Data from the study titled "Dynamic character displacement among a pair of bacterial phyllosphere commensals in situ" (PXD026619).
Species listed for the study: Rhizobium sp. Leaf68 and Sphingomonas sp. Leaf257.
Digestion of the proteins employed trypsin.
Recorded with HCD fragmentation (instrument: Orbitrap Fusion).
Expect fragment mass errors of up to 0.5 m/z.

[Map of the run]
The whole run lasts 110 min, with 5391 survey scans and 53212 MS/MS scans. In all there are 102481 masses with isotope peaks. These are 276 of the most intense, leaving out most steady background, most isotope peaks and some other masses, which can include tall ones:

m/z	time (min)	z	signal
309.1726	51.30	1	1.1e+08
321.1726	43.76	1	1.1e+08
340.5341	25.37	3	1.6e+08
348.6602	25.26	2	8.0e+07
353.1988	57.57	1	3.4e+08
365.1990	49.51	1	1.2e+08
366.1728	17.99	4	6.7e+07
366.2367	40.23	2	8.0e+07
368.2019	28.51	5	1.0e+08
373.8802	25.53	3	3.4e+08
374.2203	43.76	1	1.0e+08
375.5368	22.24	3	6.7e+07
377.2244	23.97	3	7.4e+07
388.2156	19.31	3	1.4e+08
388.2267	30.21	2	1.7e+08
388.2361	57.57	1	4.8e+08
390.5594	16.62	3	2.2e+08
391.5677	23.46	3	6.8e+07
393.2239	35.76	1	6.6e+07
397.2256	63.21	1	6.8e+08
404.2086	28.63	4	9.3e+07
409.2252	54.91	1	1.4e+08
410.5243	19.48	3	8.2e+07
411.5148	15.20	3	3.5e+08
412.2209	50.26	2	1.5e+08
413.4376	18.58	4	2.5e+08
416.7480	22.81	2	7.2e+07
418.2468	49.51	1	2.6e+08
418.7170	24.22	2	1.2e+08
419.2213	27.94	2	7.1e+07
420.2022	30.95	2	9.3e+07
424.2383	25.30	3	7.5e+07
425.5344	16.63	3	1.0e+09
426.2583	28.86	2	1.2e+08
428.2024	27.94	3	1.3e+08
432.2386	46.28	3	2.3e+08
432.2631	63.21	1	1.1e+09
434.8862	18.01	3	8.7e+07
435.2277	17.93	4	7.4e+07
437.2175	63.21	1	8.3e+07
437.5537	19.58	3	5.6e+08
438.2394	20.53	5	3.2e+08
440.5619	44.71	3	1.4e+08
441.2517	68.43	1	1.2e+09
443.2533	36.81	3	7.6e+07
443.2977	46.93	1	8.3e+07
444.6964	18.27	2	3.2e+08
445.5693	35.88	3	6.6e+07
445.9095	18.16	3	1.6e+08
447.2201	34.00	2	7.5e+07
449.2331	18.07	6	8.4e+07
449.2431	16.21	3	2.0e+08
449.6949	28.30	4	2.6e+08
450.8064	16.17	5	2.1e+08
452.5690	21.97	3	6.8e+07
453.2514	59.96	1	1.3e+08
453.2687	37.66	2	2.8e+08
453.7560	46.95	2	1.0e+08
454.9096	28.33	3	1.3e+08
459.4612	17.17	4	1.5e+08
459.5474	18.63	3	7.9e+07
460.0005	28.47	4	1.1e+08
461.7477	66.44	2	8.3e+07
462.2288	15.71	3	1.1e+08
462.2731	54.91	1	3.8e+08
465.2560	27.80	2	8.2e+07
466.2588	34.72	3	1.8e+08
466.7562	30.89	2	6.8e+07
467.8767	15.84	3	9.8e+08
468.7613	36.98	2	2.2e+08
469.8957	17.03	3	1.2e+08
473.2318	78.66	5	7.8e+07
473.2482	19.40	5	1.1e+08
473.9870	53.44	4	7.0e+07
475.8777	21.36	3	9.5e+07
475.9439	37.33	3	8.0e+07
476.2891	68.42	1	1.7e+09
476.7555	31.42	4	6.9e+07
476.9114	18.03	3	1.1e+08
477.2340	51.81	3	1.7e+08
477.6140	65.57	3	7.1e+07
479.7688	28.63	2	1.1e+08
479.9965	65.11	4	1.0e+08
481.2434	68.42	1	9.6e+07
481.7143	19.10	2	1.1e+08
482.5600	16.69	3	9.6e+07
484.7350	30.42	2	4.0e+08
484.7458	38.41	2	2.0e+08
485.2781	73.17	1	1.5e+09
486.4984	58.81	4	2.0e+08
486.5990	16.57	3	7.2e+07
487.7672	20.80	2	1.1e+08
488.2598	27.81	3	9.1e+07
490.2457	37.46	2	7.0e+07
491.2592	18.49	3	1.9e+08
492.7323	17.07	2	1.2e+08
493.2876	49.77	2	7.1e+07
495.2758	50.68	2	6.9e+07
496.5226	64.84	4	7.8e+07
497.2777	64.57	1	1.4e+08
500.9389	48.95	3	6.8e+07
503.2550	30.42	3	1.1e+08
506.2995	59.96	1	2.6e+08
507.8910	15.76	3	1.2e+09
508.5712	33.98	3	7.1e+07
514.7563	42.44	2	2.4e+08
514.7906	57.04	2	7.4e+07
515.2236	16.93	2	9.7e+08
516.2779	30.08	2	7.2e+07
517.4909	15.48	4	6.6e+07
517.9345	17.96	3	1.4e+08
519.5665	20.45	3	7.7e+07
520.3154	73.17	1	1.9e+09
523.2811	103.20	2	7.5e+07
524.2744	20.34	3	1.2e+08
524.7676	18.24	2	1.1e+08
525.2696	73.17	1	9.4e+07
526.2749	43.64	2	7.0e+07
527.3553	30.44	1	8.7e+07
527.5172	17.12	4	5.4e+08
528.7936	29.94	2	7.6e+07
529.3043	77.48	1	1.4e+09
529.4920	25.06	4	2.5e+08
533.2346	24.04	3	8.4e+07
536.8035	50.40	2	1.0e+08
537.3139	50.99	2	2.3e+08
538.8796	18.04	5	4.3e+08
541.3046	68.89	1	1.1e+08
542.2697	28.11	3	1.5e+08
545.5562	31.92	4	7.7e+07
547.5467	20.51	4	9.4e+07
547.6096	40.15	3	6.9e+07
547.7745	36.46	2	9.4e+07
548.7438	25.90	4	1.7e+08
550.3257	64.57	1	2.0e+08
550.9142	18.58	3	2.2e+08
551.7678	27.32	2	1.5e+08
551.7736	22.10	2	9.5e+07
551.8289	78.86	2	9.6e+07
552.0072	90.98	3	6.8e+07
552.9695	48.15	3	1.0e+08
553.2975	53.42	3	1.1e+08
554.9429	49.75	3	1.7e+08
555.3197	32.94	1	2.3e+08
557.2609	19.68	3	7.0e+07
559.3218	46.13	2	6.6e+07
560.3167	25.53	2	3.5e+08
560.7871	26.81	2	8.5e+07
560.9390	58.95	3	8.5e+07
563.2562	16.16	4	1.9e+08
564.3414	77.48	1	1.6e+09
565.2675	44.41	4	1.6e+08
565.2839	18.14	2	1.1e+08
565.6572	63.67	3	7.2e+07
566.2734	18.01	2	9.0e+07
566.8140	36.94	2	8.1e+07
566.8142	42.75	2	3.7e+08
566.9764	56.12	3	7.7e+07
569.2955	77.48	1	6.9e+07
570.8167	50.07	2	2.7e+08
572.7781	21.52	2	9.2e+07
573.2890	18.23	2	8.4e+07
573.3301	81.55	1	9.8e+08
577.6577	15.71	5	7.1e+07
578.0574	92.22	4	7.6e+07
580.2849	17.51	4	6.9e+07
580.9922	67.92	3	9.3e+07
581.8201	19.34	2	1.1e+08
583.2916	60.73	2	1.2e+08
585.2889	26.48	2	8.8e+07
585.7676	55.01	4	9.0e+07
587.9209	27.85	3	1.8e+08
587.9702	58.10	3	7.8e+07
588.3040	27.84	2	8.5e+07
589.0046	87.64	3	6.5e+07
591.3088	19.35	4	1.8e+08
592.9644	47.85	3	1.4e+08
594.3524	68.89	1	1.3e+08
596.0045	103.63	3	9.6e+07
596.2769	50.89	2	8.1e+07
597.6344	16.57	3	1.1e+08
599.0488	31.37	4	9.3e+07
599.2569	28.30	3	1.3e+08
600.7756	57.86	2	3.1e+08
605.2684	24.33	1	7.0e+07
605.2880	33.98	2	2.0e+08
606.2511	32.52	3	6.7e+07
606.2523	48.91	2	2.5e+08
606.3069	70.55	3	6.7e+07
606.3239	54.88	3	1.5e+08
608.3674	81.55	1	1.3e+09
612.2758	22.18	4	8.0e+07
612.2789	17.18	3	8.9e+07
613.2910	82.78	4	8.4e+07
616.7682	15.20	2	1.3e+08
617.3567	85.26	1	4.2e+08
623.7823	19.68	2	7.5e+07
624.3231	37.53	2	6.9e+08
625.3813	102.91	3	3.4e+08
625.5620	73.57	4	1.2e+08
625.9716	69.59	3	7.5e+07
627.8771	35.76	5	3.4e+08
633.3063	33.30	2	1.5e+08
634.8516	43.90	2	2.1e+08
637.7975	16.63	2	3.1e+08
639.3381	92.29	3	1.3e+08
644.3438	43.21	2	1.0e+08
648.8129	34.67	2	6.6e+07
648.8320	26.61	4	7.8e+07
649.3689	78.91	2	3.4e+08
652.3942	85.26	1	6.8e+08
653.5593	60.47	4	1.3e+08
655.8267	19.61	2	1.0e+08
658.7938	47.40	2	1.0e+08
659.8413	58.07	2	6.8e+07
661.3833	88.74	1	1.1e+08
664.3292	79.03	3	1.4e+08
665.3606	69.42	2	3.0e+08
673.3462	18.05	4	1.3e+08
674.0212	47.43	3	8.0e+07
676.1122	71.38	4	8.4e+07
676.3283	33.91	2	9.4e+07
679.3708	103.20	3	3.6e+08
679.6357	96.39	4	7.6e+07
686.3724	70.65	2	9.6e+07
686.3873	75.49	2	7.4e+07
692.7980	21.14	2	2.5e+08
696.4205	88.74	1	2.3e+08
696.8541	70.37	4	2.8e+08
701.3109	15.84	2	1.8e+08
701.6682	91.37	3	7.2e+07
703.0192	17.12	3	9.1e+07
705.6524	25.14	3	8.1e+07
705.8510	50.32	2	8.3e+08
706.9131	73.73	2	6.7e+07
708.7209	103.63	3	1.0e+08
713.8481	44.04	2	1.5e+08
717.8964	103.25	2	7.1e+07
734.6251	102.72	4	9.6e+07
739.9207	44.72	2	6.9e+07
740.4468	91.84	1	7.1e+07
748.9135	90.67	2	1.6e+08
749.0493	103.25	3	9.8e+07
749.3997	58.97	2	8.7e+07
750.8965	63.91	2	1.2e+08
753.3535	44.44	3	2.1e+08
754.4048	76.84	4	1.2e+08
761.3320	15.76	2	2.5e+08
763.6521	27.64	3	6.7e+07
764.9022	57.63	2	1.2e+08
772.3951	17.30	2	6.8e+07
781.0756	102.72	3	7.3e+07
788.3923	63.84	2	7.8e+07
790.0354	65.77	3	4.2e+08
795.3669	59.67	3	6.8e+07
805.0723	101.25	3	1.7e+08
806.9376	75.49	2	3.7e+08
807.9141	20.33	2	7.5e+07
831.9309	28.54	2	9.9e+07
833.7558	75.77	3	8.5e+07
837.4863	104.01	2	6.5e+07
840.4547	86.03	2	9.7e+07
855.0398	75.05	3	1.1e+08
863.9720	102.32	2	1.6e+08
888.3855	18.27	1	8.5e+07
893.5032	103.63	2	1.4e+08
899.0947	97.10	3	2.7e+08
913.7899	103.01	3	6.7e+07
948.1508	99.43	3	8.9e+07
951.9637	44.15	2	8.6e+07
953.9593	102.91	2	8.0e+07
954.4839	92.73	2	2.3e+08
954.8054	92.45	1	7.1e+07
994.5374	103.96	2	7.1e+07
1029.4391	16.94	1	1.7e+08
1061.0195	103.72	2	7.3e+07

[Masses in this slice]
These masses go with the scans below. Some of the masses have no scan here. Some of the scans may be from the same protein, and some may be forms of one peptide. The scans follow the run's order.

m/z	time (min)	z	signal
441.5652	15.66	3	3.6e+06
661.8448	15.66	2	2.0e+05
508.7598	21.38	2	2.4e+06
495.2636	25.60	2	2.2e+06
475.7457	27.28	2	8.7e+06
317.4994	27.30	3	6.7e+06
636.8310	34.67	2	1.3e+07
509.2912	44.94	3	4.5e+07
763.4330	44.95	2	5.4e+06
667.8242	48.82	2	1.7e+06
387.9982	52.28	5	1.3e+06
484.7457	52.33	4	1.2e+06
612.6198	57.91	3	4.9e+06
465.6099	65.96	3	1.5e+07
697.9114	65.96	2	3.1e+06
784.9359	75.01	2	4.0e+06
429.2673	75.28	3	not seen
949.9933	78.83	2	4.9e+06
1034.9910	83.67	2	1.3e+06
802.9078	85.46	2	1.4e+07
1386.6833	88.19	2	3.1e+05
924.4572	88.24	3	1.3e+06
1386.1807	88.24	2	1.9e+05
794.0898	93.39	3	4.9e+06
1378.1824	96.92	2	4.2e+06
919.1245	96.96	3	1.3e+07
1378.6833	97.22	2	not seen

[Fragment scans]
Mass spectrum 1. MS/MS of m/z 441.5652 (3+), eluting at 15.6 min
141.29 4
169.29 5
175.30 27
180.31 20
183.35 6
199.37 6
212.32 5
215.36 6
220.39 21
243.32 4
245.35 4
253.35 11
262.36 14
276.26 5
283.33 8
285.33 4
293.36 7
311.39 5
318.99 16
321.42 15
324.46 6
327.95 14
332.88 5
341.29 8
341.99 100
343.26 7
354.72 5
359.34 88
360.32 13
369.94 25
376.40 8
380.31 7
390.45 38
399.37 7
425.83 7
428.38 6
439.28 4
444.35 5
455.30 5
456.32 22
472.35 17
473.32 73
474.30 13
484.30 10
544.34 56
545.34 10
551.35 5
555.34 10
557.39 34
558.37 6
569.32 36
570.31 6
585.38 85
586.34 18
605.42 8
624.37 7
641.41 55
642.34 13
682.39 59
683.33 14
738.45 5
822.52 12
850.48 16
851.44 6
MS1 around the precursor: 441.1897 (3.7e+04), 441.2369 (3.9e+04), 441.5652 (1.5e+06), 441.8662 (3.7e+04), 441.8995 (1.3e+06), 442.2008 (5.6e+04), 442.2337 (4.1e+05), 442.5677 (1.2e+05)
Peak labels: {"175.30": "y1 +R", "262.36": "y2 +S", "359.34": "y3 +P", "180.31": "y3^2", "473.32": "y4 +N", "544.34": "y5 +A", "641.41": "y6 +P", "321.42": "y6^2", "738.45": "y7 +P", "369.94": "y7^2", "605.42": "y11^2", "243.32": "b2 +IE", "399.37": "b3 +R", "456.32": "b4 +G", "585.38": "b5 +E", "293.36": "b5^2", "682.39": "b6 +P", "341.99": "b6^2", "390.45": "b7^2 +P", "850.48": "b8 +A", "341.29": "y3-H2O", "455.30": "y4-H2O", "624.37": "y6-NH3", "439.28": "b4-NH3", "557.39": "a5", "360.32": "y3 isotope", "474.30": "y4 isotope", "545.34": "y5 isotope", "586.34": "b5 isotope", "642.34": "y6 isotope", "683.33": "b6 isotope", "851.44": "b8 isotope"}
Peptide call: IERGEPPANPSR (secure, 99%)
Source protein: Peptidyl-prolyl cis-trans isomerase (N4G62_17765, A0ABU5LVD5, Sphingomonas sanguinis)

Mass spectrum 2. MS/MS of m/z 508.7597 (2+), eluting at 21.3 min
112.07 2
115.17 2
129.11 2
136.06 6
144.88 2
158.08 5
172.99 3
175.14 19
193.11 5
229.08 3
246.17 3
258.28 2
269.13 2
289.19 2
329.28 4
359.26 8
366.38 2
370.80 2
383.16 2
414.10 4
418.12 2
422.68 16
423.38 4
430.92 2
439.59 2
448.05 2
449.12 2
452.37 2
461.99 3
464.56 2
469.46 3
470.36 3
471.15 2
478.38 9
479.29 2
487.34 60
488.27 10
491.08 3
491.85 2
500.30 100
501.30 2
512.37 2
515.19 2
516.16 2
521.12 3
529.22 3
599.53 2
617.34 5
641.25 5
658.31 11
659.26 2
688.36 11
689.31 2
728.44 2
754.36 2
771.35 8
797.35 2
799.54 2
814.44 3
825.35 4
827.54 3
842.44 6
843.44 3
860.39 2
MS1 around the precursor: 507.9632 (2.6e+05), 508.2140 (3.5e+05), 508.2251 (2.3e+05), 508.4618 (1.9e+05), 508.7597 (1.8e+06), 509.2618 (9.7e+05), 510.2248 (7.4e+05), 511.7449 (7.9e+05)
Peak labels: {"175.14": "y1 +R", "246.17": "y2 +A", "359.26": "y3 +L", "488.27": "y4 +E", "617.34": "y5 +E", "688.36": "y6 +A", "422.68": "y7^2 +R", "172.99": "b1 +[Carbamyl]-E", "329.28": "b2 +R", "529.22": "b4 +AE", "658.31": "b5 +E", "771.35": "b6 +L", "842.44": "b7 +A", "158.08": "y1-NH3", "229.08": "y2-NH3", "827.54": "y7-NH3", "383.16": "b3-NH3", "641.25": "b5-NH3", "754.36": "b6-NH3", "825.35": "b7-NH3", "814.44": "a7", "659.26": "b5 isotope", "689.31": "y6 isotope", "843.44": "b7 isotope"}
Peptide call: [Carbamyl]-ERAEELAR (probable, 85%)
Source protein: NAD-dependent succinate-semialdehyde dehydrogenase (N4G62_06415, A0ABU5LP03, Sphingomonas sanguinis)

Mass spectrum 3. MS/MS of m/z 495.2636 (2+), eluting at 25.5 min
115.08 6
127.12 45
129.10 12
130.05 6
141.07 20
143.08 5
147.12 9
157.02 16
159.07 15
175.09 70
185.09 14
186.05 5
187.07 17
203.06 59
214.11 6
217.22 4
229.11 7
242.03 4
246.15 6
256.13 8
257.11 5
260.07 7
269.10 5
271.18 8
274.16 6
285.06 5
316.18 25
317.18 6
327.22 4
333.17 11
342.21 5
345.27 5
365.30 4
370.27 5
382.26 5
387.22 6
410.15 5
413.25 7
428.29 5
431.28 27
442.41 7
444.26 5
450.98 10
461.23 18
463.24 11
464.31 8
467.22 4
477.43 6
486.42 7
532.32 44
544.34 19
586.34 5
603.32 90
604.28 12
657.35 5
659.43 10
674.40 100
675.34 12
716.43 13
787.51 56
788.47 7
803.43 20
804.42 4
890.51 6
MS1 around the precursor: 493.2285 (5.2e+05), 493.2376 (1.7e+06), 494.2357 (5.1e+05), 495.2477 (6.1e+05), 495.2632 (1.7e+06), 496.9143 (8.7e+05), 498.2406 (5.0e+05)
Peak labels: {"246.15": "y2 +AR", "333.17": "y3 +S", "461.23": "y4 +Q", "532.32": "y5 +A", "603.32": "y6 +A", "674.40": "y7 +A", "787.51": "y8 +L", "203.06": "b2 +AM", "316.18": "b3 +L", "387.22": "b4 +A", "157.02": "y1-H2O", "229.11": "y2-NH3", "444.26": "y4-NH3", "586.34": "y6-NH3", "450.98": "y9-H2O^2", "185.09": "b2-H2O", "175.09": "y1 or a2", "604.28": "y6 isotope", "675.34": "y7 isotope", "788.47": "y8 isotope"}
Peptide call: AMLAAAQSAR (secure, 99%)
Source protein: Glutamine-dependent NAD(+) synthetase (nadE, A0ABU5LL85, Sphingomonas sanguinis)

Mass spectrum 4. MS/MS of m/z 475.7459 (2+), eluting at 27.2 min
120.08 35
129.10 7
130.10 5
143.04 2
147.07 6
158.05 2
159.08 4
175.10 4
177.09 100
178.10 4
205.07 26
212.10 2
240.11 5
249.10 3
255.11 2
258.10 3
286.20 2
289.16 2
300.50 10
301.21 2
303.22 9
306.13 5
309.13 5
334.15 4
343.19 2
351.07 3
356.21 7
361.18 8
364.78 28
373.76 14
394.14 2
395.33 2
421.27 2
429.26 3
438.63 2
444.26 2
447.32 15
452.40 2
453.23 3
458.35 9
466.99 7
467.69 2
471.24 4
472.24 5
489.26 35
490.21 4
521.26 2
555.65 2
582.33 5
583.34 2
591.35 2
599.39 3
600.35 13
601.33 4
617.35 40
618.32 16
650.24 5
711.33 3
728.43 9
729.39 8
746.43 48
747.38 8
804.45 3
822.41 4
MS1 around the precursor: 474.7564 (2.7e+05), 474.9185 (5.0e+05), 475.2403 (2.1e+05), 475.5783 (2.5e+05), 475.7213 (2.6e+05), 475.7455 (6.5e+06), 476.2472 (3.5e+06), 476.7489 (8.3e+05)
Peak labels: {"147.07": "y1 +K", "303.22": "y2 +R", "489.26": "y3 +W", "617.35": "y4 +Q", "309.13": "y4^2", "746.43": "y5 +E", "373.76": "y5^2", "447.32": "y6^2 +F", "205.07": "b2 +GF", "334.15": "b3 +E", "804.45": "b6 +QWR", "129.10": "y1-H2O", "471.24": "y3-H2O", "472.24": "y3-NH3", "600.35": "y4-NH3", "728.43": "y5-H2O", "364.78": "y5-H2O^2", "444.26": "b4-H2O", "177.09": "a2", "306.13": "a3", "120.08": "Imm-F", "159.08": "Imm-W", "490.21": "y3 isotope", "601.33": "y4-NH3 isotope", "618.32": "y4 isotope", "747.38": "y5 isotope"}
Peptide call: GFEQWRK (secure, 99%)
Source protein: NAD-dependent succinate-semialdehyde dehydrogenase (N4G62_06415, A0ABU5LP03, Sphingomonas sanguinis)

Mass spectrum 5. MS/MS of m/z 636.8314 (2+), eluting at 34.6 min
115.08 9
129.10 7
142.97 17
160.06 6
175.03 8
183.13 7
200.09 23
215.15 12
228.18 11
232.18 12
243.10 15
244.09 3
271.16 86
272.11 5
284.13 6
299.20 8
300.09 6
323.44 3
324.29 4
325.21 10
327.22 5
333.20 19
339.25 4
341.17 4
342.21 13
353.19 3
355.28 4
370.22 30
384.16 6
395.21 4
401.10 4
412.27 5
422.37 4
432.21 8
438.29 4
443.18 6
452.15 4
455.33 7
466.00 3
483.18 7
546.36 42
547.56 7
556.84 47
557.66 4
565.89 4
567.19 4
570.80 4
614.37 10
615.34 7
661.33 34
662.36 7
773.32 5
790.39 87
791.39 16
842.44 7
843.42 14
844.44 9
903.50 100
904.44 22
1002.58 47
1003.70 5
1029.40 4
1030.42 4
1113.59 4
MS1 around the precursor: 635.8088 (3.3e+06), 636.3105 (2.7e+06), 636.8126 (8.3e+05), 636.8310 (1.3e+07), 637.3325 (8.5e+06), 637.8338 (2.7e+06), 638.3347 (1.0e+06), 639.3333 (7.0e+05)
Peak labels: {"175.03": "y1 +R", "232.18": "y2 +G", "333.20": "y3 +T", "432.21": "y4 +V", "546.36": "y5 +N", "661.33": "y6 +D", "790.39": "y7 +E", "903.50": "y8 +L", "1002.58": "y9 +V", "565.89": "y10^2 +Q", "142.97": "b2 +AA", "271.16": "b3 +Q", "370.22": "b4 +V", "483.18": "b5 +L", "215.15": "y2-NH3", "773.32": "y7-NH3", "1113.59": "y10-NH3", "556.84": "y10-H2O^2", "353.19": "b4-NH3", "115.08": "a2", "243.10": "a3", "342.21": "a4", "455.33": "a5", "547.56": "y5 isotope", "662.36": "y6 isotope", "791.39": "y7 isotope", "904.44": "y8 isotope", "1003.70": "y9 isotope"}
Peptide call: AAQVLEDNVTGR (secure, 99%)
Source protein: Peptidyl-prolyl cis-trans isomerase (N4G62_17765, A0ABU5LVD5, Sphingomonas sanguinis)

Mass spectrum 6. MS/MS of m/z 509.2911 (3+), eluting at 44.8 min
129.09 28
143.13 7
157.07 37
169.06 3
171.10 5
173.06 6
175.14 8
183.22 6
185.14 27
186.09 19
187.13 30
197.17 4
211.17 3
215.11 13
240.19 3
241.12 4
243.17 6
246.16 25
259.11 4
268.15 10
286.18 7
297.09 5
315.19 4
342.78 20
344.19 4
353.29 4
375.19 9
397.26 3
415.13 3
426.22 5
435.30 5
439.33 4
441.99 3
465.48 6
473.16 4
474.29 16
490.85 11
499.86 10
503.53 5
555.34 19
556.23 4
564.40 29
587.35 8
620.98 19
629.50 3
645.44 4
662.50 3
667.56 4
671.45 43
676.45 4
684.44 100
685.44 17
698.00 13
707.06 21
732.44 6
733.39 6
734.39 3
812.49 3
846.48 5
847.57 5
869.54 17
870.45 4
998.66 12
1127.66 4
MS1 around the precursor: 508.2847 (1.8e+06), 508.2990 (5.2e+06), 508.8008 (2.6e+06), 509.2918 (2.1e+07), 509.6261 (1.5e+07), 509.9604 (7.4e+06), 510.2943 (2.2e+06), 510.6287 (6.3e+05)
Peak labels: {"175.14": "y1 +R", "246.16": "y2 +A", "375.19": "y3 +E", "474.29": "y4 +V", "587.35": "y5 +I", "684.44": "y6 +P", "342.78": "y6^2", "812.49": "y7 +K", "869.54": "y8 +G", "435.30": "y8^2", "998.66": "y9 +E", "499.86": "y9^2", "1127.66": "y10 +E", "564.40": "y10^2", "620.98": "y11^2 +L", "671.45": "y12^2 +T", "707.06": "y13^2 +A", "185.14": "b2 +LA", "286.18": "b3 +T", "676.45": "b13^2", "490.85": "y9-H2O^2", "555.34": "y10-H2O^2", "698.00": "y13-H2O^2", "268.15": "b3-H2O", "157.07": "a2 or y1-H2O", "685.44": "y6 isotope", "870.45": "y8 isotope"}
Peptide call: LATLEEGKPIVEAR (secure, 99%)
Source protein: NAD-dependent succinate-semialdehyde dehydrogenase (N4G62_06415, A0ABU5LP03, Sphingomonas sanguinis)

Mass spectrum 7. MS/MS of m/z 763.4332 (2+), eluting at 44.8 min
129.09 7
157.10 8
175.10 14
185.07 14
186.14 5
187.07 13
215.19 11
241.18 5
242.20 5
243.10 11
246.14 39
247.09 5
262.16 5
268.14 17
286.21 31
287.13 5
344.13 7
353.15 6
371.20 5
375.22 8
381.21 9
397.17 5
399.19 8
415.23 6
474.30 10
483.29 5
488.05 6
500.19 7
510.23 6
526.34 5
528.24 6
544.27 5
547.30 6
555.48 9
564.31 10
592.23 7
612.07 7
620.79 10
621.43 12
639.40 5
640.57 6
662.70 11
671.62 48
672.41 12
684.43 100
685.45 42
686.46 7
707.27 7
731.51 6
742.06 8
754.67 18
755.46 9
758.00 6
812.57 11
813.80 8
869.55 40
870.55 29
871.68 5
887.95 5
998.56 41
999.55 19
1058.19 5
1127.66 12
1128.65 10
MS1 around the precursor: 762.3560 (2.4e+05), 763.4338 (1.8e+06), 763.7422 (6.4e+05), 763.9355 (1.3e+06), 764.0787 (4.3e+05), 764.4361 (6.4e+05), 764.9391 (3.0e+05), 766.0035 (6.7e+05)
The same neutral mass as scan 6, at another charge and at about the same time. Recurring here: scan 6's y6, y7, y8, y9, y10, y10^2, y11^2 and y12^2.
Peak labels: {"175.10": "y1 +R", "246.14": "y2 +A", "375.22": "y3 +E", "474.30": "y4 +V", "684.43": "y6 +PI", "812.57": "y7 +K", "869.55": "y8 +G", "998.56": "y9 +E", "1127.66": "y10 +E", "564.31": "y10^2", "620.79": "y11^2 +L", "671.62": "y12^2 +T", "185.07": "b2 +LA", "286.21": "b3 +T", "399.19": "b4 +L", "528.24": "b5 +E", "555.48": "y10-H2O^2", "268.14": "b3-H2O", "381.21": "b4-H2O", "510.23": "b5-H2O", "639.40": "b6-H2O", "371.20": "a4", "754.67": "prec-H2O^2", "685.45": "y6 isotope", "870.55": "y8 isotope", "999.55": "y9 isotope", "1128.65": "y10 isotope"}
Peptide call: LATLEEGKPIVEAR (secure, 99%)
Source protein: NAD-dependent succinate-semialdehyde dehydrogenase (N4G62_06415, A0ABU5LP03, Sphingomonas sanguinis)

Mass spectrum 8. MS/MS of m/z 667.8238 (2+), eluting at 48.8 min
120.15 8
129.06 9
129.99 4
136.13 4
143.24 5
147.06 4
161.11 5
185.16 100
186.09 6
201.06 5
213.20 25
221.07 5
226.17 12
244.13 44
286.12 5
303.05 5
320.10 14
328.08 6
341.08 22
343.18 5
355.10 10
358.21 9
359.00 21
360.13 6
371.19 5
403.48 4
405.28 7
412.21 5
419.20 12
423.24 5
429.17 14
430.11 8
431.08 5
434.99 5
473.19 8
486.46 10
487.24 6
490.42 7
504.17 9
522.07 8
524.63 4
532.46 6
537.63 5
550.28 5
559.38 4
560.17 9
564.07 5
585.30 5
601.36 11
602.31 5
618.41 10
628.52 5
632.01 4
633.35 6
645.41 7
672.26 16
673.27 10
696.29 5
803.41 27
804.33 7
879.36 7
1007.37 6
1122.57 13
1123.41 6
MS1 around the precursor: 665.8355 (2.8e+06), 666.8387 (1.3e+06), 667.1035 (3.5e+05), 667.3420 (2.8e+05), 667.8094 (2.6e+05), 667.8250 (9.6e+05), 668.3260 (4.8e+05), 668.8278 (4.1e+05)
Peak labels: {"147.06": "y1 +K", "244.13": "y2 +P", "359.00": "y3 +D", "473.19": "y5 +GG", "601.36": "y6 +Q", "672.26": "y7 +A", "803.41": "y8 +M", "1007.37": "y10 +GF", "1122.57": "y11 +D", "618.41": "y12^2 +I", "213.20": "b2 +VI", "328.08": "b3 +D", "532.46": "b5 +GF", "129.06": "y1-H2O", "226.17": "y2-H2O", "341.08": "y3-H2O", "645.41": "b6-H2O", "185.16": "a2", "504.17": "a5 or y10^2", "120.15": "Imm-F", "360.13": "y3 isotope", "602.31": "y6 isotope", "804.33": "y8 isotope", "1123.41": "y11 isotope"}
Peptide call: VIDGFMAQGGDPK (secure, 99%)
Source protein: Peptidyl-prolyl cis-trans isomerase (N4G62_17765, A0ABU5LVD5, Sphingomonas sanguinis)

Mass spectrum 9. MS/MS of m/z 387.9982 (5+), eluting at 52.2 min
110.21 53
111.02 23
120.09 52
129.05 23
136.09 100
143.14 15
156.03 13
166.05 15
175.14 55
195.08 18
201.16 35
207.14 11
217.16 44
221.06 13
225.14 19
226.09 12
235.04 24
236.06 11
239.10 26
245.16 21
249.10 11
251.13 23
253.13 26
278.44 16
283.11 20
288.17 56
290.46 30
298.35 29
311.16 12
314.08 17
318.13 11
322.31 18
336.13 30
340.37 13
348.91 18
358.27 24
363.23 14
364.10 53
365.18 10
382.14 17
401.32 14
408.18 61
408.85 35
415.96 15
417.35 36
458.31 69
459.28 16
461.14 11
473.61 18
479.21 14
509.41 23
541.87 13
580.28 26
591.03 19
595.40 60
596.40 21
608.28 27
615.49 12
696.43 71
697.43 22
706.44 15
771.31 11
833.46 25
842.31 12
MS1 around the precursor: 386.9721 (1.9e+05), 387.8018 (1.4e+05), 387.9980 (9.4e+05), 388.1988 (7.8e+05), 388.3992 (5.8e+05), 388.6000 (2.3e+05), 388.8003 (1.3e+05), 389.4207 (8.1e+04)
Peak labels: {"175.14": "y1 +R", "288.17": "y2 +I", "401.32": "y3 +L", "201.16": "y3^2", "458.31": "y4 +G", "595.40": "y5 +H", "298.35": "y5^2", "696.43": "y6 +T", "348.91": "y6^2", "833.46": "y7 +H", "417.35": "y7^2", "509.41": "y9^2 +AL", "591.03": "y10^2 +Y", "110.21": "Imm-H", "120.09": "Imm-F", "136.09": "Imm-Y", "459.28": "y4 isotope", "596.40": "y5 isotope", "697.43": "y6 isotope"}
Peptide call: MQDHPFYALHTHGLIR (secure, 99%)
Source protein: Glutamine-dependent NAD(+) synthetase (nadE, A0ABU5LL85, Sphingomonas sanguinis)

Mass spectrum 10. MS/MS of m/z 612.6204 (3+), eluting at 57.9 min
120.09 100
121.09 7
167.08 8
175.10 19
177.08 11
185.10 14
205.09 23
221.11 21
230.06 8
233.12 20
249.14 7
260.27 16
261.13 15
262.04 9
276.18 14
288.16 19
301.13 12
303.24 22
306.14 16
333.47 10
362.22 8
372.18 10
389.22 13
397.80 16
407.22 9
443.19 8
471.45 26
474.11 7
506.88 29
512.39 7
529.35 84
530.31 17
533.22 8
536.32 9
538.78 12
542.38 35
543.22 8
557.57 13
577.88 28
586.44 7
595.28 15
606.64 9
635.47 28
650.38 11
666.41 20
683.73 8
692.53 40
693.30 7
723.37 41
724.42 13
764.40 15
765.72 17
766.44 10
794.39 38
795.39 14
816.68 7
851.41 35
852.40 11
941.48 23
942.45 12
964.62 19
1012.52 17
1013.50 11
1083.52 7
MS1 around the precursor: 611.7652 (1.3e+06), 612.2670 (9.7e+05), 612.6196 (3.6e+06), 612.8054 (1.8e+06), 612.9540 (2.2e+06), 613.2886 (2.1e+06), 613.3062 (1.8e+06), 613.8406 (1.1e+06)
Peak labels: {"175.10": "y1 +R", "303.24": "y2 +Q", "529.35": "y4 +PE", "666.41": "y5 +H", "723.37": "y6 +G", "794.39": "y7 +A", "397.80": "y7^2", "941.48": "y8 +F", "471.45": "y8^2", "1012.52": "y9 +A", "506.88": "y9^2", "1083.52": "y10 +A", "542.38": "y10^2", "577.88": "y11^2 +A", "635.47": "y12^2 +D", "692.53": "y13^2 +N", "816.68": "y15^2 +TF", "205.09": "b2 +FG", "306.14": "b3 +T", "512.39": "y4-NH3", "288.16": "b3-H2O", "177.08": "a2", "606.64": "prec-H2O^3", "120.09": "Imm-F", "530.31": "y4 isotope", "724.42": "y6 isotope", "795.39": "y7 isotope", "942.45": "y8 isotope", "1013.50": "y9 isotope"}
Peptide call: FGTFNDAAAFAGHPEQR (secure, 99%)
Source protein: Glutamine-dependent NAD(+) synthetase (nadE, A0ABU5LL85, Sphingomonas sanguinis)

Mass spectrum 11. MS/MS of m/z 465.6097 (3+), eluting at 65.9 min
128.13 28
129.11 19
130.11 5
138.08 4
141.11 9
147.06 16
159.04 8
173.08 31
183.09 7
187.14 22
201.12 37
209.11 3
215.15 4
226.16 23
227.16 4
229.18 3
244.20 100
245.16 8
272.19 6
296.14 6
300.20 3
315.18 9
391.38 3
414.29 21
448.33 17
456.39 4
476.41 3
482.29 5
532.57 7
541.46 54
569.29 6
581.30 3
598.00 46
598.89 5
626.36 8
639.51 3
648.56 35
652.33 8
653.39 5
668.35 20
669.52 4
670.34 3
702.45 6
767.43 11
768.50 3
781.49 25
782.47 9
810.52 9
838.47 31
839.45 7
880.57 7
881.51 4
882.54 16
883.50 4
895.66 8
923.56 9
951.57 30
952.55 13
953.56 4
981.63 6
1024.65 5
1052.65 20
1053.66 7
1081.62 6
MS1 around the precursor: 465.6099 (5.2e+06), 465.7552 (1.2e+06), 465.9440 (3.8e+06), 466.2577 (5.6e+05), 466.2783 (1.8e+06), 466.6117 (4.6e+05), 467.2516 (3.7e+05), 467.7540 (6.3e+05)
Peak labels: {"147.06": "y1 +K", "244.20": "y2 +P", "315.18": "y3 +A", "414.29": "y4 +V", "626.36": "y6 +PD", "895.66": "y8 +LR", "448.33": "y8^2", "1081.62": "y9 +W", "541.46": "y9^2", "598.00": "y10^2 +I", "648.56": "y11^2 +T", "201.12": "b2 +VT", "981.63": "b8", "226.16": "y2-H2O", "183.09": "b2-H2O", "296.14": "b3-H2O", "173.08": "a2", "1052.65": "a9", "159.04": "Imm-W"}
Peptide call: VTIWLRPDVAPK (secure, 99%)
Source protein: Peptidyl-prolyl cis-trans isomerase (N4G62_17765, A0ABU5LVD5, Sphingomonas sanguinis)

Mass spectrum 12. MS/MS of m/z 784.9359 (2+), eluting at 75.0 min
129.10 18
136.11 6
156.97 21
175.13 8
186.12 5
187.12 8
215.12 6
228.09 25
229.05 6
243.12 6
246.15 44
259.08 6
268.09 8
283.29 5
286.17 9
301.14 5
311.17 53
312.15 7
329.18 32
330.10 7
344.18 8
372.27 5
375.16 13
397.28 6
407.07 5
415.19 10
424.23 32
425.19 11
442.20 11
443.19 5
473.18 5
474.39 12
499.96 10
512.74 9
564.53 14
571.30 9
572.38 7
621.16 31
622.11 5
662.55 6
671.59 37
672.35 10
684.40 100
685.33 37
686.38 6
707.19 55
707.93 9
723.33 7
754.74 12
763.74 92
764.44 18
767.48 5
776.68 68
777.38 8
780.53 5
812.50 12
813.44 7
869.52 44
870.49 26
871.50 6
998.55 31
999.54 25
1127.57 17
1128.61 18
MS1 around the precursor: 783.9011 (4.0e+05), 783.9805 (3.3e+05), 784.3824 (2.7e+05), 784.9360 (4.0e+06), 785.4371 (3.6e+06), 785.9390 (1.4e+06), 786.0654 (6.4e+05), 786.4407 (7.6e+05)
Against scan 7, the neutral mass is about 43.01 Da heavier. Recurring here: scan 7's y6, y7, y8, y9, y10, y10^2, y11^2 and y12^2. Shifted by that mass: scan 7's b2 to 228.09, b3 to 329.18, b4 to 442.20, b5 to 571.30.
Peak labels: {"175.13": "y1 +R", "246.15": "y2 +A", "375.16": "y3 +E", "474.39": "y4 +V", "684.40": "y6 +PI", "812.50": "y7 +K", "869.52": "y8 +G", "998.55": "y9 +E", "499.96": "y9^2", "1127.57": "y10 +E", "564.53": "y10^2", "621.16": "y11^2 +L", "671.59": "y12^2 +T", "707.19": "y13^2 +A", "156.97": "b1 +[Carbamyl]-L", "228.09": "b2 +A", "329.18": "b3 +T", "442.20": "b4 +L", "571.30": "b5 +E", "311.17": "b3-H2O", "424.23": "b4-H2O", "129.10": "a1", "301.14": "a3", "425.19": "b4-H2O isotope", "685.33": "y6 isotope", "813.44": "y7 isotope", "870.49": "y8 isotope", "999.54": "y9 isotope"}
Peptide call: [Carbamyl]-LATLEEGKPIVEAR (probable, 85%)
Source protein: NAD-dependent succinate-semialdehyde dehydrogenase (N4G62_06415, A0ABU5LP03, Sphingomonas sanguinis)

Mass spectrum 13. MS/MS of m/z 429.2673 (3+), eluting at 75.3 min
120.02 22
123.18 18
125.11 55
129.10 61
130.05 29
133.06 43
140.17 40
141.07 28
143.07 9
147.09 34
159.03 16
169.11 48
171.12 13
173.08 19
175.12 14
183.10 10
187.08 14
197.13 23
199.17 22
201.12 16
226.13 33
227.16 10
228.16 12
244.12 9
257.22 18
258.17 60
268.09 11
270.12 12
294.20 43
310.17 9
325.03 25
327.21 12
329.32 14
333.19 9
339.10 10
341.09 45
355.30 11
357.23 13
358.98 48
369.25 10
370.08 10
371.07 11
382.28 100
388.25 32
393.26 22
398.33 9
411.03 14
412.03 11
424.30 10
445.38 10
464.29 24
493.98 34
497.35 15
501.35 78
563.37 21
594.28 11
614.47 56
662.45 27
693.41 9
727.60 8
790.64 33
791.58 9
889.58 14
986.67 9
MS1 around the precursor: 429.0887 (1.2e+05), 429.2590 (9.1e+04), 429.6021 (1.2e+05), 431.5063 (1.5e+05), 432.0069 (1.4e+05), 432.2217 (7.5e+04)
Peak labels: {"147.09": "y1 +K", "294.20": "y2 +F", "393.26": "y3 +V", "197.13": "y3^2", "464.29": "y4 +A", "563.37": "y5 +V", "662.45": "y6 +V", "790.64": "y7 +K", "889.58": "y8 +V", "445.38": "y8^2", "986.67": "y9 +P", "493.98": "y9^2", "187.08": "b2 +AD", "129.10": "y1-H2O", "169.11": "b2-H2O", "159.03": "a2", "369.25": "a4", "120.02": "Imm-F", "791.58": "y7 isotope"}
Peptide call: ADLPVKVVAVFK (secure, 99%)
Source protein: SH3 domain-containing protein (N4G62_08250, A0ABU5LPZ7, Sphingomonas sanguinis)

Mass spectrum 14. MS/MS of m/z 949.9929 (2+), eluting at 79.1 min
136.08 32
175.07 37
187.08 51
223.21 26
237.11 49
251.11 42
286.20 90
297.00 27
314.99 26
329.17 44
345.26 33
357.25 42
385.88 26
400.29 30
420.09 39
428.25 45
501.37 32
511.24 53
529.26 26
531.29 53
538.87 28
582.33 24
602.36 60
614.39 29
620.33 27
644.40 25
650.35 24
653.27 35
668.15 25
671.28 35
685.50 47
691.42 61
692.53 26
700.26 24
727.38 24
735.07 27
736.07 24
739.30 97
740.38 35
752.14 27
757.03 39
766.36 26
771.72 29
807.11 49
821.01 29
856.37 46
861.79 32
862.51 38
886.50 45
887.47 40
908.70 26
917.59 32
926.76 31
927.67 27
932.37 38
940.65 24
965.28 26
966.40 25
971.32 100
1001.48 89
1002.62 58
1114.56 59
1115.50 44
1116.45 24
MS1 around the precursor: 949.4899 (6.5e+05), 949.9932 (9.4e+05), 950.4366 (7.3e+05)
Peak labels: {"175.07": "y1 +R", "345.26": "y3 +AV", "531.29": "y5 +GE", "602.36": "y6 +A", "739.30": "y7 +H", "886.50": "y8 +F", "1001.48": "y9 +D", "501.37": "y9^2", "1114.56": "y10 +L", "614.39": "y11^2 +L", "685.50": "y13^2 +AA", "771.72": "y15^2 +AT", "807.11": "y16^2 +A", "187.08": "b2 +GE", "286.20": "b3 +V", "357.25": "b4 +A", "428.25": "b5 +A", "529.26": "b6 +T", "671.28": "b8 +AA", "511.24": "b6-H2O", "582.33": "b7-H2O", "766.36": "b9-H2O", "329.17": "a4", "400.29": "a5", "940.65": "prec-H2O^2", "740.38": "y7 isotope", "1002.62": "y9 isotope", "1115.50": "y10 isotope"}
Peptide call: GEVAATAALLDFHAGEAVR at M+1 (secure, 99%)
Source protein: NAD-dependent succinate-semialdehyde dehydrogenase (N4G62_06415, A0ABU5LP03, Sphingomonas sanguinis)

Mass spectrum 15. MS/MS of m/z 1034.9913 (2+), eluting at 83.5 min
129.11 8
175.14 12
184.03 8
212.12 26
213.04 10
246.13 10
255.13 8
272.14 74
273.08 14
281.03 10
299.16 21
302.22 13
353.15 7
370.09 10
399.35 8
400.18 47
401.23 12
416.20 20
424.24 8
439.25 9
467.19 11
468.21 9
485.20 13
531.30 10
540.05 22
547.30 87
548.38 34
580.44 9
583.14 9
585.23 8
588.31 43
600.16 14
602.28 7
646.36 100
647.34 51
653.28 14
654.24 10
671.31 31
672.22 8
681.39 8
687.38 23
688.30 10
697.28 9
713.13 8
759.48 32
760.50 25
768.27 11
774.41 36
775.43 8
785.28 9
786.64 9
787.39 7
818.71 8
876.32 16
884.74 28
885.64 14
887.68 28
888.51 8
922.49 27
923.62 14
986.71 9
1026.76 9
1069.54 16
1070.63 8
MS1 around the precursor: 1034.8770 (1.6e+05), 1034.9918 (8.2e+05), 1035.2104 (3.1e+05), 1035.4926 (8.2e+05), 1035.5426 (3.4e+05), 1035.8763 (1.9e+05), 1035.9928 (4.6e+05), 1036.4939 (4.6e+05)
Peak labels: {"175.14": "y1 +R", "272.14": "y2 +P", "400.18": "y3 +Q", "547.30": "y4 +F", "646.36": "y5 +V", "759.48": "y6 +I", "922.49": "y7 +Y", "1069.54": "y8 +F", "302.22": "b3 +ADD", "600.16": "b6 +PNS", "671.31": "b7 +A", "785.28": "b8 +N", "255.13": "y2-NH3", "583.14": "b6-NH3", "653.28": "b7-H2O", "768.27": "b8-NH3", "485.20": "a5", "401.23": "y3 isotope", "548.38": "y4 isotope", "647.34": "y5 isotope", "672.22": "b7 isotope", "923.62": "y7 isotope", "1070.63": "y8 isotope"}
Peptide call: ADDPNSANSQFYIVFQPR (secure, 99%)
Source protein: Peptidyl-prolyl cis-trans isomerase (N4G62_17765, A0ABU5LVD5, Sphingomonas sanguinis)

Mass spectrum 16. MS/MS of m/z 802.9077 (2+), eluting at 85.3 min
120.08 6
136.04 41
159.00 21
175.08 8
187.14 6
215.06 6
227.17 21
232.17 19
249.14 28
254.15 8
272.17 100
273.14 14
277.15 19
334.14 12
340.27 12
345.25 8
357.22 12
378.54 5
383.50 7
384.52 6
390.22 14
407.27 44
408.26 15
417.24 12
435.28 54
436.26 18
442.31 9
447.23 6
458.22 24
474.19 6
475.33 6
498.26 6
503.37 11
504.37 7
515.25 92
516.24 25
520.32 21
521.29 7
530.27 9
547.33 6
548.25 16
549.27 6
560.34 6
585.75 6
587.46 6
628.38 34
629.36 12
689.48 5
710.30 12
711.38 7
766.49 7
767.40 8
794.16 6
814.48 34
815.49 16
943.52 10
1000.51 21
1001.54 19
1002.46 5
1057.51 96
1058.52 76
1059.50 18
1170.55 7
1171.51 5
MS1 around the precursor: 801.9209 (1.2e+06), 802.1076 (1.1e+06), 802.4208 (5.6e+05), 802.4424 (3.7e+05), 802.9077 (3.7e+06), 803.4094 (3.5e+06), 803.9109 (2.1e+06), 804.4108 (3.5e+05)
Peak labels: {"175.08": "y1 +R", "232.17": "y2 +G", "458.22": "y4 +PE", "515.25": "y5 +G", "628.38": "y6 +L", "814.48": "y7 +W", "943.52": "y8 +E", "1000.51": "y9 +G", "1057.51": "y10 +G", "1170.55": "y11 +I", "585.75": "y11^2", "272.17": "b3 +TGL", "435.28": "b4 +Y", "548.25": "b5 +I", "215.06": "y2-NH3", "498.26": "y5-NH3", "254.15": "b3-H2O", "417.24": "b4-H2O", "530.27": "b5-H2O", "587.46": "b6-H2O", "407.27": "a4", "520.32": "a5", "136.04": "Imm-Y", "436.26": "b4 isotope", "516.24": "y5 isotope", "549.27": "b5 isotope", "629.36": "y6 isotope", "815.49": "y7 isotope", "1058.52": "y10 isotope", "1171.51": "y11 isotope"}
Peptide call: TGLYIGGEWLGPEGR (secure, 99%)
Source protein: NAD-dependent succinate-semialdehyde dehydrogenase (N4G62_06415, A0ABU5LP03, Sphingomonas sanguinis)

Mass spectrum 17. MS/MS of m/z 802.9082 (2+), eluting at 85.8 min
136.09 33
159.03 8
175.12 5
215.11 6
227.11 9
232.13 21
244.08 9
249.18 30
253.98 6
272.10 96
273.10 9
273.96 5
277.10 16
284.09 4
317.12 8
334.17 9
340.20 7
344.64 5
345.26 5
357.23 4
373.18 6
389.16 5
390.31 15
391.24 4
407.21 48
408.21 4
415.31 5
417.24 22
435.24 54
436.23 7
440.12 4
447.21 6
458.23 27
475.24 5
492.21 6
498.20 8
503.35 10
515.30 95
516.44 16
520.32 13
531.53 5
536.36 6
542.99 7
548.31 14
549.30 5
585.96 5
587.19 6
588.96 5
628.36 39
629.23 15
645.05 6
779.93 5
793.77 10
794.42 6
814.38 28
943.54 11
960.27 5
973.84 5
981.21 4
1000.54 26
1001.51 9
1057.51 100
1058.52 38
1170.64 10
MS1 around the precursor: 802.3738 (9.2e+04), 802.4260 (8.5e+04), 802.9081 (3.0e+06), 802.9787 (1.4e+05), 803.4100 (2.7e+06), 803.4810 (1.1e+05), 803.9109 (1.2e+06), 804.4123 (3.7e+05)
Same precursor as scan 16 and at about the same time. The peaks in common include scan 16's y5, y6, y7, y8, y9, y10, y11 and y11^2.
Peak labels: {"175.12": "y1 +R", "232.13": "y2 +G", "458.23": "y4 +PE", "515.30": "y5 +G", "628.36": "y6 +L", "814.38": "y7 +W", "943.54": "y8 +E", "1000.54": "y9 +G", "1057.51": "y10 +G", "1170.64": "y11 +I", "585.96": "y11^2", "272.10": "b3 +TGL", "435.24": "b4 +Y", "548.31": "b5 +I", "215.11": "y2-NH3", "498.20": "y5-NH3", "417.24": "b4-H2O", "587.19": "b6-H2O", "244.08": "a3", "407.21": "a4", "520.32": "a5", "793.77": "prec-H2O^2", "136.09": "Imm-Y", "436.23": "b4 isotope", "516.44": "y5 isotope", "549.30": "b5 isotope", "629.23": "y6 isotope", "1001.51": "y9 isotope", "1058.52": "y10 isotope"}
Peptide call: TGLYIGGEWLGPEGR (secure, 99%)
Source protein: NAD-dependent succinate-semialdehyde dehydrogenase (N4G62_06415, A0ABU5LP03, Sphingomonas sanguinis)

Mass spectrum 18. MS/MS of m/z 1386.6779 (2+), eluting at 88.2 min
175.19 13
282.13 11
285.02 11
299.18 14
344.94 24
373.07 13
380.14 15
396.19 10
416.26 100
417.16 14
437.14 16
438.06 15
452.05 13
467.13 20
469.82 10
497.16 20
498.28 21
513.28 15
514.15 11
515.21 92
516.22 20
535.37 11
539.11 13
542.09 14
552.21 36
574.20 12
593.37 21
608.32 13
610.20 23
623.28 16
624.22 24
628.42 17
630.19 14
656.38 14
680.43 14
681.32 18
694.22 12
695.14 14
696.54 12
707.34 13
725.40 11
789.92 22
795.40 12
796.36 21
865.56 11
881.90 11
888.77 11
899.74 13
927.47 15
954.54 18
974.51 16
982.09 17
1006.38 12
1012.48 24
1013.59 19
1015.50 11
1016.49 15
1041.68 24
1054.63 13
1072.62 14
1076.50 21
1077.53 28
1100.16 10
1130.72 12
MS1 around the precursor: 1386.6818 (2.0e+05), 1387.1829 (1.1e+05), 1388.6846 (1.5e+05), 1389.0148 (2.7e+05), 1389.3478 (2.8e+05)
Peak labels: {"175.19": "y1 +R", "437.14": "y3 +M[Oxidation]D", "552.21": "y4 +D", "623.28": "y5 +A", "694.22": "y6 +A", "795.40": "y7 +T", "1076.50": "y10 +PLA", "1015.50": "y20^2", "1072.62": "y21^2 +N", "416.26": "b4", "515.21": "b5 +V", "628.42": "b6 +L", "497.16": "b5-H2O", "498.28": "b5-NH3", "725.40": "b7-NH3", "417.16": "b4 isotope", "516.22": "b5 isotope"}
Peptide call: DTQAVLNPATGQSLGELPLATAADM[Oxidation]DR at M+1 (favoured, 70%) or DTQAVLN[Deamidated]PATGQSLGELPLATAADM[Oxidation]DR (outside chance, 20%)
The 1 Da shift has two readings: isotope or deamidation.
Source protein: NAD-dependent succinate-semialdehyde dehydrogenase (N4G62_06415, A0ABU5LP03, Sphingomonas sanguinis)

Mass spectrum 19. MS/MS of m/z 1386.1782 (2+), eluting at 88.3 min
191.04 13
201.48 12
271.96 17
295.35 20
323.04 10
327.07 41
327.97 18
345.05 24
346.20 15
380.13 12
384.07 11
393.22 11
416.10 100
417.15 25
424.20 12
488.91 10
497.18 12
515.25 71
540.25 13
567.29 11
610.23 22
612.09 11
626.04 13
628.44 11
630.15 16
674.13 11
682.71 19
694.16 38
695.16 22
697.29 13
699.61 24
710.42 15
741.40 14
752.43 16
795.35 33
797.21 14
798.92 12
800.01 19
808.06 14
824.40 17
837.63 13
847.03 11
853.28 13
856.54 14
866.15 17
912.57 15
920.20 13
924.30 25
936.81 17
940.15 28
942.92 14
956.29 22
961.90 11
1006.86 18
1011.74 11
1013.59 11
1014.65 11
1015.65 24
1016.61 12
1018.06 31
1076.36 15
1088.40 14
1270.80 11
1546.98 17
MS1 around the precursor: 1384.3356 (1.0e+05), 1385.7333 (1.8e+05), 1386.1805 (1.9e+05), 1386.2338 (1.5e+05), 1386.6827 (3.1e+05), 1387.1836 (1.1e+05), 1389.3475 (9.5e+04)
Peak labels: {"694.16": "y6", "795.35": "y7 +T", "866.15": "y8 +A", "1076.36": "y10 +PL", "1015.65": "y20^2", "345.05": "b3 +DTQ", "416.10": "b4 +A", "515.25": "b5 +V", "628.44": "b6 +L", "327.07": "b3-H2O", "497.18": "b5-H2O", "610.23": "b6-H2O", "417.15": "b4 isotope", "695.16": "y6 isotope"}
Peptide call: DTQAVLNPATGQSLGELPLATAADM[Oxidation]DR (probable, 90%)
Source protein: NAD-dependent succinate-semialdehyde dehydrogenase (N4G62_06415, A0ABU5LP03, Sphingomonas sanguinis)

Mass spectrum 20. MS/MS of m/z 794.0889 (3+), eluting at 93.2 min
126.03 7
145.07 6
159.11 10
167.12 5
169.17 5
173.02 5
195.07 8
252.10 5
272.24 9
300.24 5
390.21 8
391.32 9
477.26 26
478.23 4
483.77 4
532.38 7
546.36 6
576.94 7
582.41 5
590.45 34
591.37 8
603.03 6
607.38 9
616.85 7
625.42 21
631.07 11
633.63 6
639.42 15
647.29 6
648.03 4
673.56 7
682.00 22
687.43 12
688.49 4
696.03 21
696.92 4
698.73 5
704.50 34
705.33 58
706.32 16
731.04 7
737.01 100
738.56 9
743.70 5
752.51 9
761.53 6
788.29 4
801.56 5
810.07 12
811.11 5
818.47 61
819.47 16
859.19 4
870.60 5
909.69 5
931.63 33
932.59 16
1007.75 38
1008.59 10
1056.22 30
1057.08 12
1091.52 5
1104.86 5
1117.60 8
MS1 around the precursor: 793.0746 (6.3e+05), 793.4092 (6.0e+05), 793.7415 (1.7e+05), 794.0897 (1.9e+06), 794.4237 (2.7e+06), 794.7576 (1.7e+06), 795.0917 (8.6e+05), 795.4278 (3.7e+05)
Peak labels: {"390.21": "y4", "477.26": "y5 +S", "590.45": "y6 +L", "705.33": "y7 +D", "818.47": "y8 +L", "931.63": "y9 +L", "1117.60": "y10 +W", "859.19": "y15^2", "909.69": "y16^2 +T", "1007.75": "y18^2 +PV", "1056.22": "y19^2 +P", "704.50": "y19^3", "1104.86": "y20^2 +P", "737.01": "y20^3", "173.02": "b2 +AT", "272.24": "y3-NH3", "687.43": "y7-H2O", "252.10": "b3-H2O", "788.29": "prec-H2O^3", "159.11": "Imm-W", "478.23": "y5 isotope", "591.37": "y6 isotope", "688.49": "y7-H2O isotope", "706.32": "y7 isotope", "819.47": "y8 isotope", "932.59": "y9 isotope"}
Peptide call: ATPPPVTDKENLWLLDLSTGGR (secure, 99%)
Source protein: Peptidyl-prolyl cis-trans isomerase (N4G62_17765, A0ABU5LVD5, Sphingomonas sanguinis)

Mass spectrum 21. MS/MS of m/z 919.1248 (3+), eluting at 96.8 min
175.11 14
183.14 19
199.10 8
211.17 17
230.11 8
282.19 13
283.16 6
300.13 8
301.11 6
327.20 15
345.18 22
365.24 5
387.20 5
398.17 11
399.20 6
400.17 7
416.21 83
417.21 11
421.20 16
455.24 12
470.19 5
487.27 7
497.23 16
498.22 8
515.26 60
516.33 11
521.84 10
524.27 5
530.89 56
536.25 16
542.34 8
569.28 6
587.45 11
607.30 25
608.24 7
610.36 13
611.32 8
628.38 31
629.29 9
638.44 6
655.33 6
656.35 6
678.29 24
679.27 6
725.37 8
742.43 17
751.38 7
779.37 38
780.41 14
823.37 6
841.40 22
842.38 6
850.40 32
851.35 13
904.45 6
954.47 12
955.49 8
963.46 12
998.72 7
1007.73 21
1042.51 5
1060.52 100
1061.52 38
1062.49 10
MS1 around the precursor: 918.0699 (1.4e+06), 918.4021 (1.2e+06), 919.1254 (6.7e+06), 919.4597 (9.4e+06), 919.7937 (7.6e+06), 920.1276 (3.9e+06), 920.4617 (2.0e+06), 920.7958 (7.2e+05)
Against scan 19, this peptide measures about 15.99 Da lighter. The peaks in common include scan 19's b3, b4, b5 and b6. Shifted by that mass, divided by the ion's charge: scan 19's y6 to 678.29, y7 to 779.37, y8 to 850.40, y10 to 1060.52, y20^2 to 1007.73.
Peak labels: {"175.11": "y1 +R", "421.20": "y3 +MD", "211.17": "y3^2", "536.25": "y4 +D", "607.30": "y5 +A", "678.29": "y6 +A", "779.37": "y7 +T", "850.40": "y8 +A", "963.46": "y9 +L", "1060.52": "y10 +P", "530.89": "y10^2", "587.45": "y11^2 +L", "1007.73": "y20^2", "345.18": "b3 +DTQ", "416.21": "b4 +A", "515.26": "b5 +V", "628.38": "b6 +L", "742.43": "b7 +N", "1042.51": "y10-H2O", "998.72": "y20-H2O^2", "199.10": "b2-H2O", "327.20": "b3-H2O", "398.17": "b4-H2O", "497.23": "b5-H2O", "610.36": "b6-H2O", "725.37": "b7-NH3", "487.27": "a5", "417.21": "b4 isotope", "516.33": "b5 isotope", "608.24": "y5 isotope", "629.29": "b6 isotope", "679.27": "y6 isotope", "851.35": "y8 isotope", "1061.52": "y10 isotope"}
Peptide call: DTQAVLNPATGQSLGELPLATAADMDR (secure, 99%)
Source protein: NAD-dependent succinate-semialdehyde dehydrogenase (N4G62_06415, A0ABU5LP03, Sphingomonas sanguinis)

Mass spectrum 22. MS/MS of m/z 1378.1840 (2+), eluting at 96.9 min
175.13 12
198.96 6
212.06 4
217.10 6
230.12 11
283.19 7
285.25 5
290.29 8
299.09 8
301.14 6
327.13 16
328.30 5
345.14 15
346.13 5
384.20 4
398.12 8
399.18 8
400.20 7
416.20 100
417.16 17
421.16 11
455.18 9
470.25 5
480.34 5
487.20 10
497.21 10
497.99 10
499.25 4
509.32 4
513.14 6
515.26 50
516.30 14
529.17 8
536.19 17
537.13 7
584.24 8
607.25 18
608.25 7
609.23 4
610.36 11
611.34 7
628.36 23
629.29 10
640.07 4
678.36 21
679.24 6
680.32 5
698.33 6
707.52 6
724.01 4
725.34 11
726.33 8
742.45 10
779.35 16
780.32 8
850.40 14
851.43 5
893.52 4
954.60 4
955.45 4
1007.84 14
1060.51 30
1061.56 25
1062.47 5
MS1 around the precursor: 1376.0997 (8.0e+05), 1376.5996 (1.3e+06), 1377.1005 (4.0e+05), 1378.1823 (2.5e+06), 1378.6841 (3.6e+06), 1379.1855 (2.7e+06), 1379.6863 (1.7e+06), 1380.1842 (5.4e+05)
Same neutral mass as scan 21, at another charge and at about the same time. The peaks in common include that scan's y1, y3, y4, y5, y6, y7, y8 and y10.
Peak labels: {"175.13": "y1 +R", "290.29": "y2 +D", "421.16": "y3 +M", "536.19": "y4 +D", "607.25": "y5 +A", "678.36": "y6 +A", "779.35": "y7 +T", "850.40": "y8 +A", "1060.51": "y10 +PL", "217.10": "b2 +DT", "345.14": "b3 +Q", "416.20": "b4 +A", "515.26": "b5 +V", "628.36": "b6 +L", "742.45": "b7 +N", "327.13": "b3-H2O", "398.12": "b4-H2O", "497.21": "b5-H2O", "610.36": "b6-H2O", "725.34": "b7-NH3", "893.52": "b9-NH3", "487.20": "a5", "417.16": "b4 isotope", "516.30": "b5 isotope", "537.13": "y4 isotope", "608.25": "y5 isotope", "629.29": "b6 isotope", "679.24": "y6 isotope", "780.32": "y7 isotope", "851.43": "y8 isotope", "1061.56": "y10 isotope"}
Peptide call: DTQAVLNPATGQSLGELPLATAADMDR (secure, 99%)
Source protein: NAD-dependent succinate-semialdehyde dehydrogenase (N4G62_06415, A0ABU5LP03, Sphingomonas sanguinis)

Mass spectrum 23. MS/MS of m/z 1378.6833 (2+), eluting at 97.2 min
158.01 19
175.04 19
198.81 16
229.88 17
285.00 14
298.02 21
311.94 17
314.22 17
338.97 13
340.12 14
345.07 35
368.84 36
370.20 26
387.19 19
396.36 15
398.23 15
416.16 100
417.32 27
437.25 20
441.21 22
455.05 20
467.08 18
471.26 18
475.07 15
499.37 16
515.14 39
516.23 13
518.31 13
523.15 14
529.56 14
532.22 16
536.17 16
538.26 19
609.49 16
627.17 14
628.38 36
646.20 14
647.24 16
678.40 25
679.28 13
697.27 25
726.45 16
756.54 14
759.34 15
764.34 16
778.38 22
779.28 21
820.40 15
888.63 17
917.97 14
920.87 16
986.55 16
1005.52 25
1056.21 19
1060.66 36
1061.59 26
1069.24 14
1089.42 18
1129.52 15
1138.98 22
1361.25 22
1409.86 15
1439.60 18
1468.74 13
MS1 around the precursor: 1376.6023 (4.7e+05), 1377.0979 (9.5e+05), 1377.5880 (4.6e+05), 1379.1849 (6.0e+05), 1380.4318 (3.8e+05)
Peak labels: {"175.04": "y1 +R", "536.17": "y4 +DMD", "678.40": "y6 +AA", "1060.66": "y10", "345.07": "b3 +DTQ", "416.16": "b4 +A", "515.14": "b5 +V", "628.38": "b6 +L", "158.01": "y1-NH3", "398.23": "b4-H2O", "417.32": "b4 isotope", "516.23": "b5 isotope", "679.28": "y6 isotope", "1061.59": "y10 isotope"}
Peptide call: DTQAVLNPATGQSLGELPLATAADMDR at M+1 (probable, 90%)
Source protein: NAD-dependent succinate-semialdehyde dehydrogenase (N4G62_06415, A0ABU5LP03, Sphingomonas sanguinis)

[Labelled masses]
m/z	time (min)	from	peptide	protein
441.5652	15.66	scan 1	IERGEPPANPSR	Peptidyl-prolyl cis-trans isomerase (A0ABU5LVD5)
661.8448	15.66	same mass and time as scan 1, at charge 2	IERGEPPANPSR	Peptidyl-prolyl cis-trans isomerase (A0ABU5LVD5)
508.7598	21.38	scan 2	[Carbamyl]-ERAEELAR	NAD-dependent succinate-semialdehyde dehydrogenase (A0ABU5LP03)
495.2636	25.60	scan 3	AMLAAAQSAR	nadE
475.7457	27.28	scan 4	GFEQWRK	NAD-dependent succinate-semialdehyde dehydrogenase (A0ABU5LP03)
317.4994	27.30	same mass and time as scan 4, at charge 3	GFEQWRK	NAD-dependent succinate-semialdehyde dehydrogenase (A0ABU5LP03)
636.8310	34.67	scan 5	AAQVLEDNVTGR	Peptidyl-prolyl cis-trans isomerase (A0ABU5LVD5)
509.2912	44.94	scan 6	LATLEEGKPIVEAR	NAD-dependent succinate-semialdehyde dehydrogenase (A0ABU5LP03)
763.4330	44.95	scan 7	LATLEEGKPIVEAR	NAD-dependent succinate-semialdehyde dehydrogenase (A0ABU5LP03)
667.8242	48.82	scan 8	VIDGFMAQGGDPK	Peptidyl-prolyl cis-trans isomerase (A0ABU5LVD5)
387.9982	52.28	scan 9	MQDHPFYALHTHGLIR	nadE
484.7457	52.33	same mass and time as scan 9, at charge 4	MQDHPFYALHTHGLIR	nadE
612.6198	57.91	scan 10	FGTFNDAAAFAGHPEQR	nadE
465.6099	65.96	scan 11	VTIWLRPDVAPK	Peptidyl-prolyl cis-trans isomerase (A0ABU5LVD5)
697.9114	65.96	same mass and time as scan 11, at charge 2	VTIWLRPDVAPK	Peptidyl-prolyl cis-trans isomerase (A0ABU5LVD5)
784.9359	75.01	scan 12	[Carbamyl]-LATLEEGKPIVEAR	NAD-dependent succinate-semialdehyde dehydrogenase (A0ABU5LP03)
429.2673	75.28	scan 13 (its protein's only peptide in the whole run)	ADLPVKVVAVFK	SH3 domain-containing protein (A0ABU5LPZ7) (rests on one peptide)
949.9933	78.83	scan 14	GEVAATAALLDFHAGEAVR at M+1	NAD-dependent succinate-semialdehyde dehydrogenase (A0ABU5LP03)
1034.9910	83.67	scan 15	ADDPNSANSQFYIVFQPR	Peptidyl-prolyl cis-trans isomerase (A0ABU5LVD5)
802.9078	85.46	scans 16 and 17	TGLYIGGEWLGPEGR	NAD-dependent succinate-semialdehyde dehydrogenase (A0ABU5LP03)
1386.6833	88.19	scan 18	DTQAVLNPATGQSLGELPLATAADM[Oxidation]DR at M+1 (uncertain)	NAD-dependent succinate-semialdehyde dehydrogenase (A0ABU5LP03)
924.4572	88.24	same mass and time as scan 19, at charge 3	DTQAVLNPATGQSLGELPLATAADM[Oxidation]DR	NAD-dependent succinate-semialdehyde dehydrogenase (A0ABU5LP03)
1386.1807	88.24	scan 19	DTQAVLNPATGQSLGELPLATAADM[Oxidation]DR	NAD-dependent succinate-semialdehyde dehydrogenase (A0ABU5LP03)
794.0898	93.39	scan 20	ATPPPVTDKENLWLLDLSTGGR	Peptidyl-prolyl cis-trans isomerase (A0ABU5LVD5)
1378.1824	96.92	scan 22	DTQAVLNPATGQSLGELPLATAADMDR	NAD-dependent succinate-semialdehyde dehydrogenase (A0ABU5LP03)
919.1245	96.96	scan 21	DTQAVLNPATGQSLGELPLATAADMDR	NAD-dependent succinate-semialdehyde dehydrogenase (A0ABU5LP03)
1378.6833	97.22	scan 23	DTQAVLNPATGQSLGELPLATAADMDR at M+1	NAD-dependent succinate-semialdehyde dehydrogenase (A0ABU5LP03)

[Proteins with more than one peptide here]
- Scans 1, 5, 8, 11, 15 and 20: 6 peptides of Peptidyl-prolyl cis-trans isomerase (N4G62_17765, A0ABU5LVD5, Sphingomonas sanguinis). These scans cover residues 36-81, 103-115, 146-163 and 186-197 of its 259 residues.
- Scans 2, 4, 6, 7, 12, 14, 16, 17, 18, 19, 21, 22 and 23: 6 peptides of NAD-dependent succinate-semialdehyde dehydrogenase (N4G62_06415, A0ABU5LP03, Sphingomonas sanguinis). These scans cover residues 10-51, 59-65 and 84-124 of its 479 residues.
- Scans 3, 9 and 10: 3 peptides of Glutamine-dependent NAD(+) synthetase (nadE, A0ABU5LL85, Sphingomonas sanguinis). These scans cover residues 1-16, 218-227 and 290-306 of its 684 residues.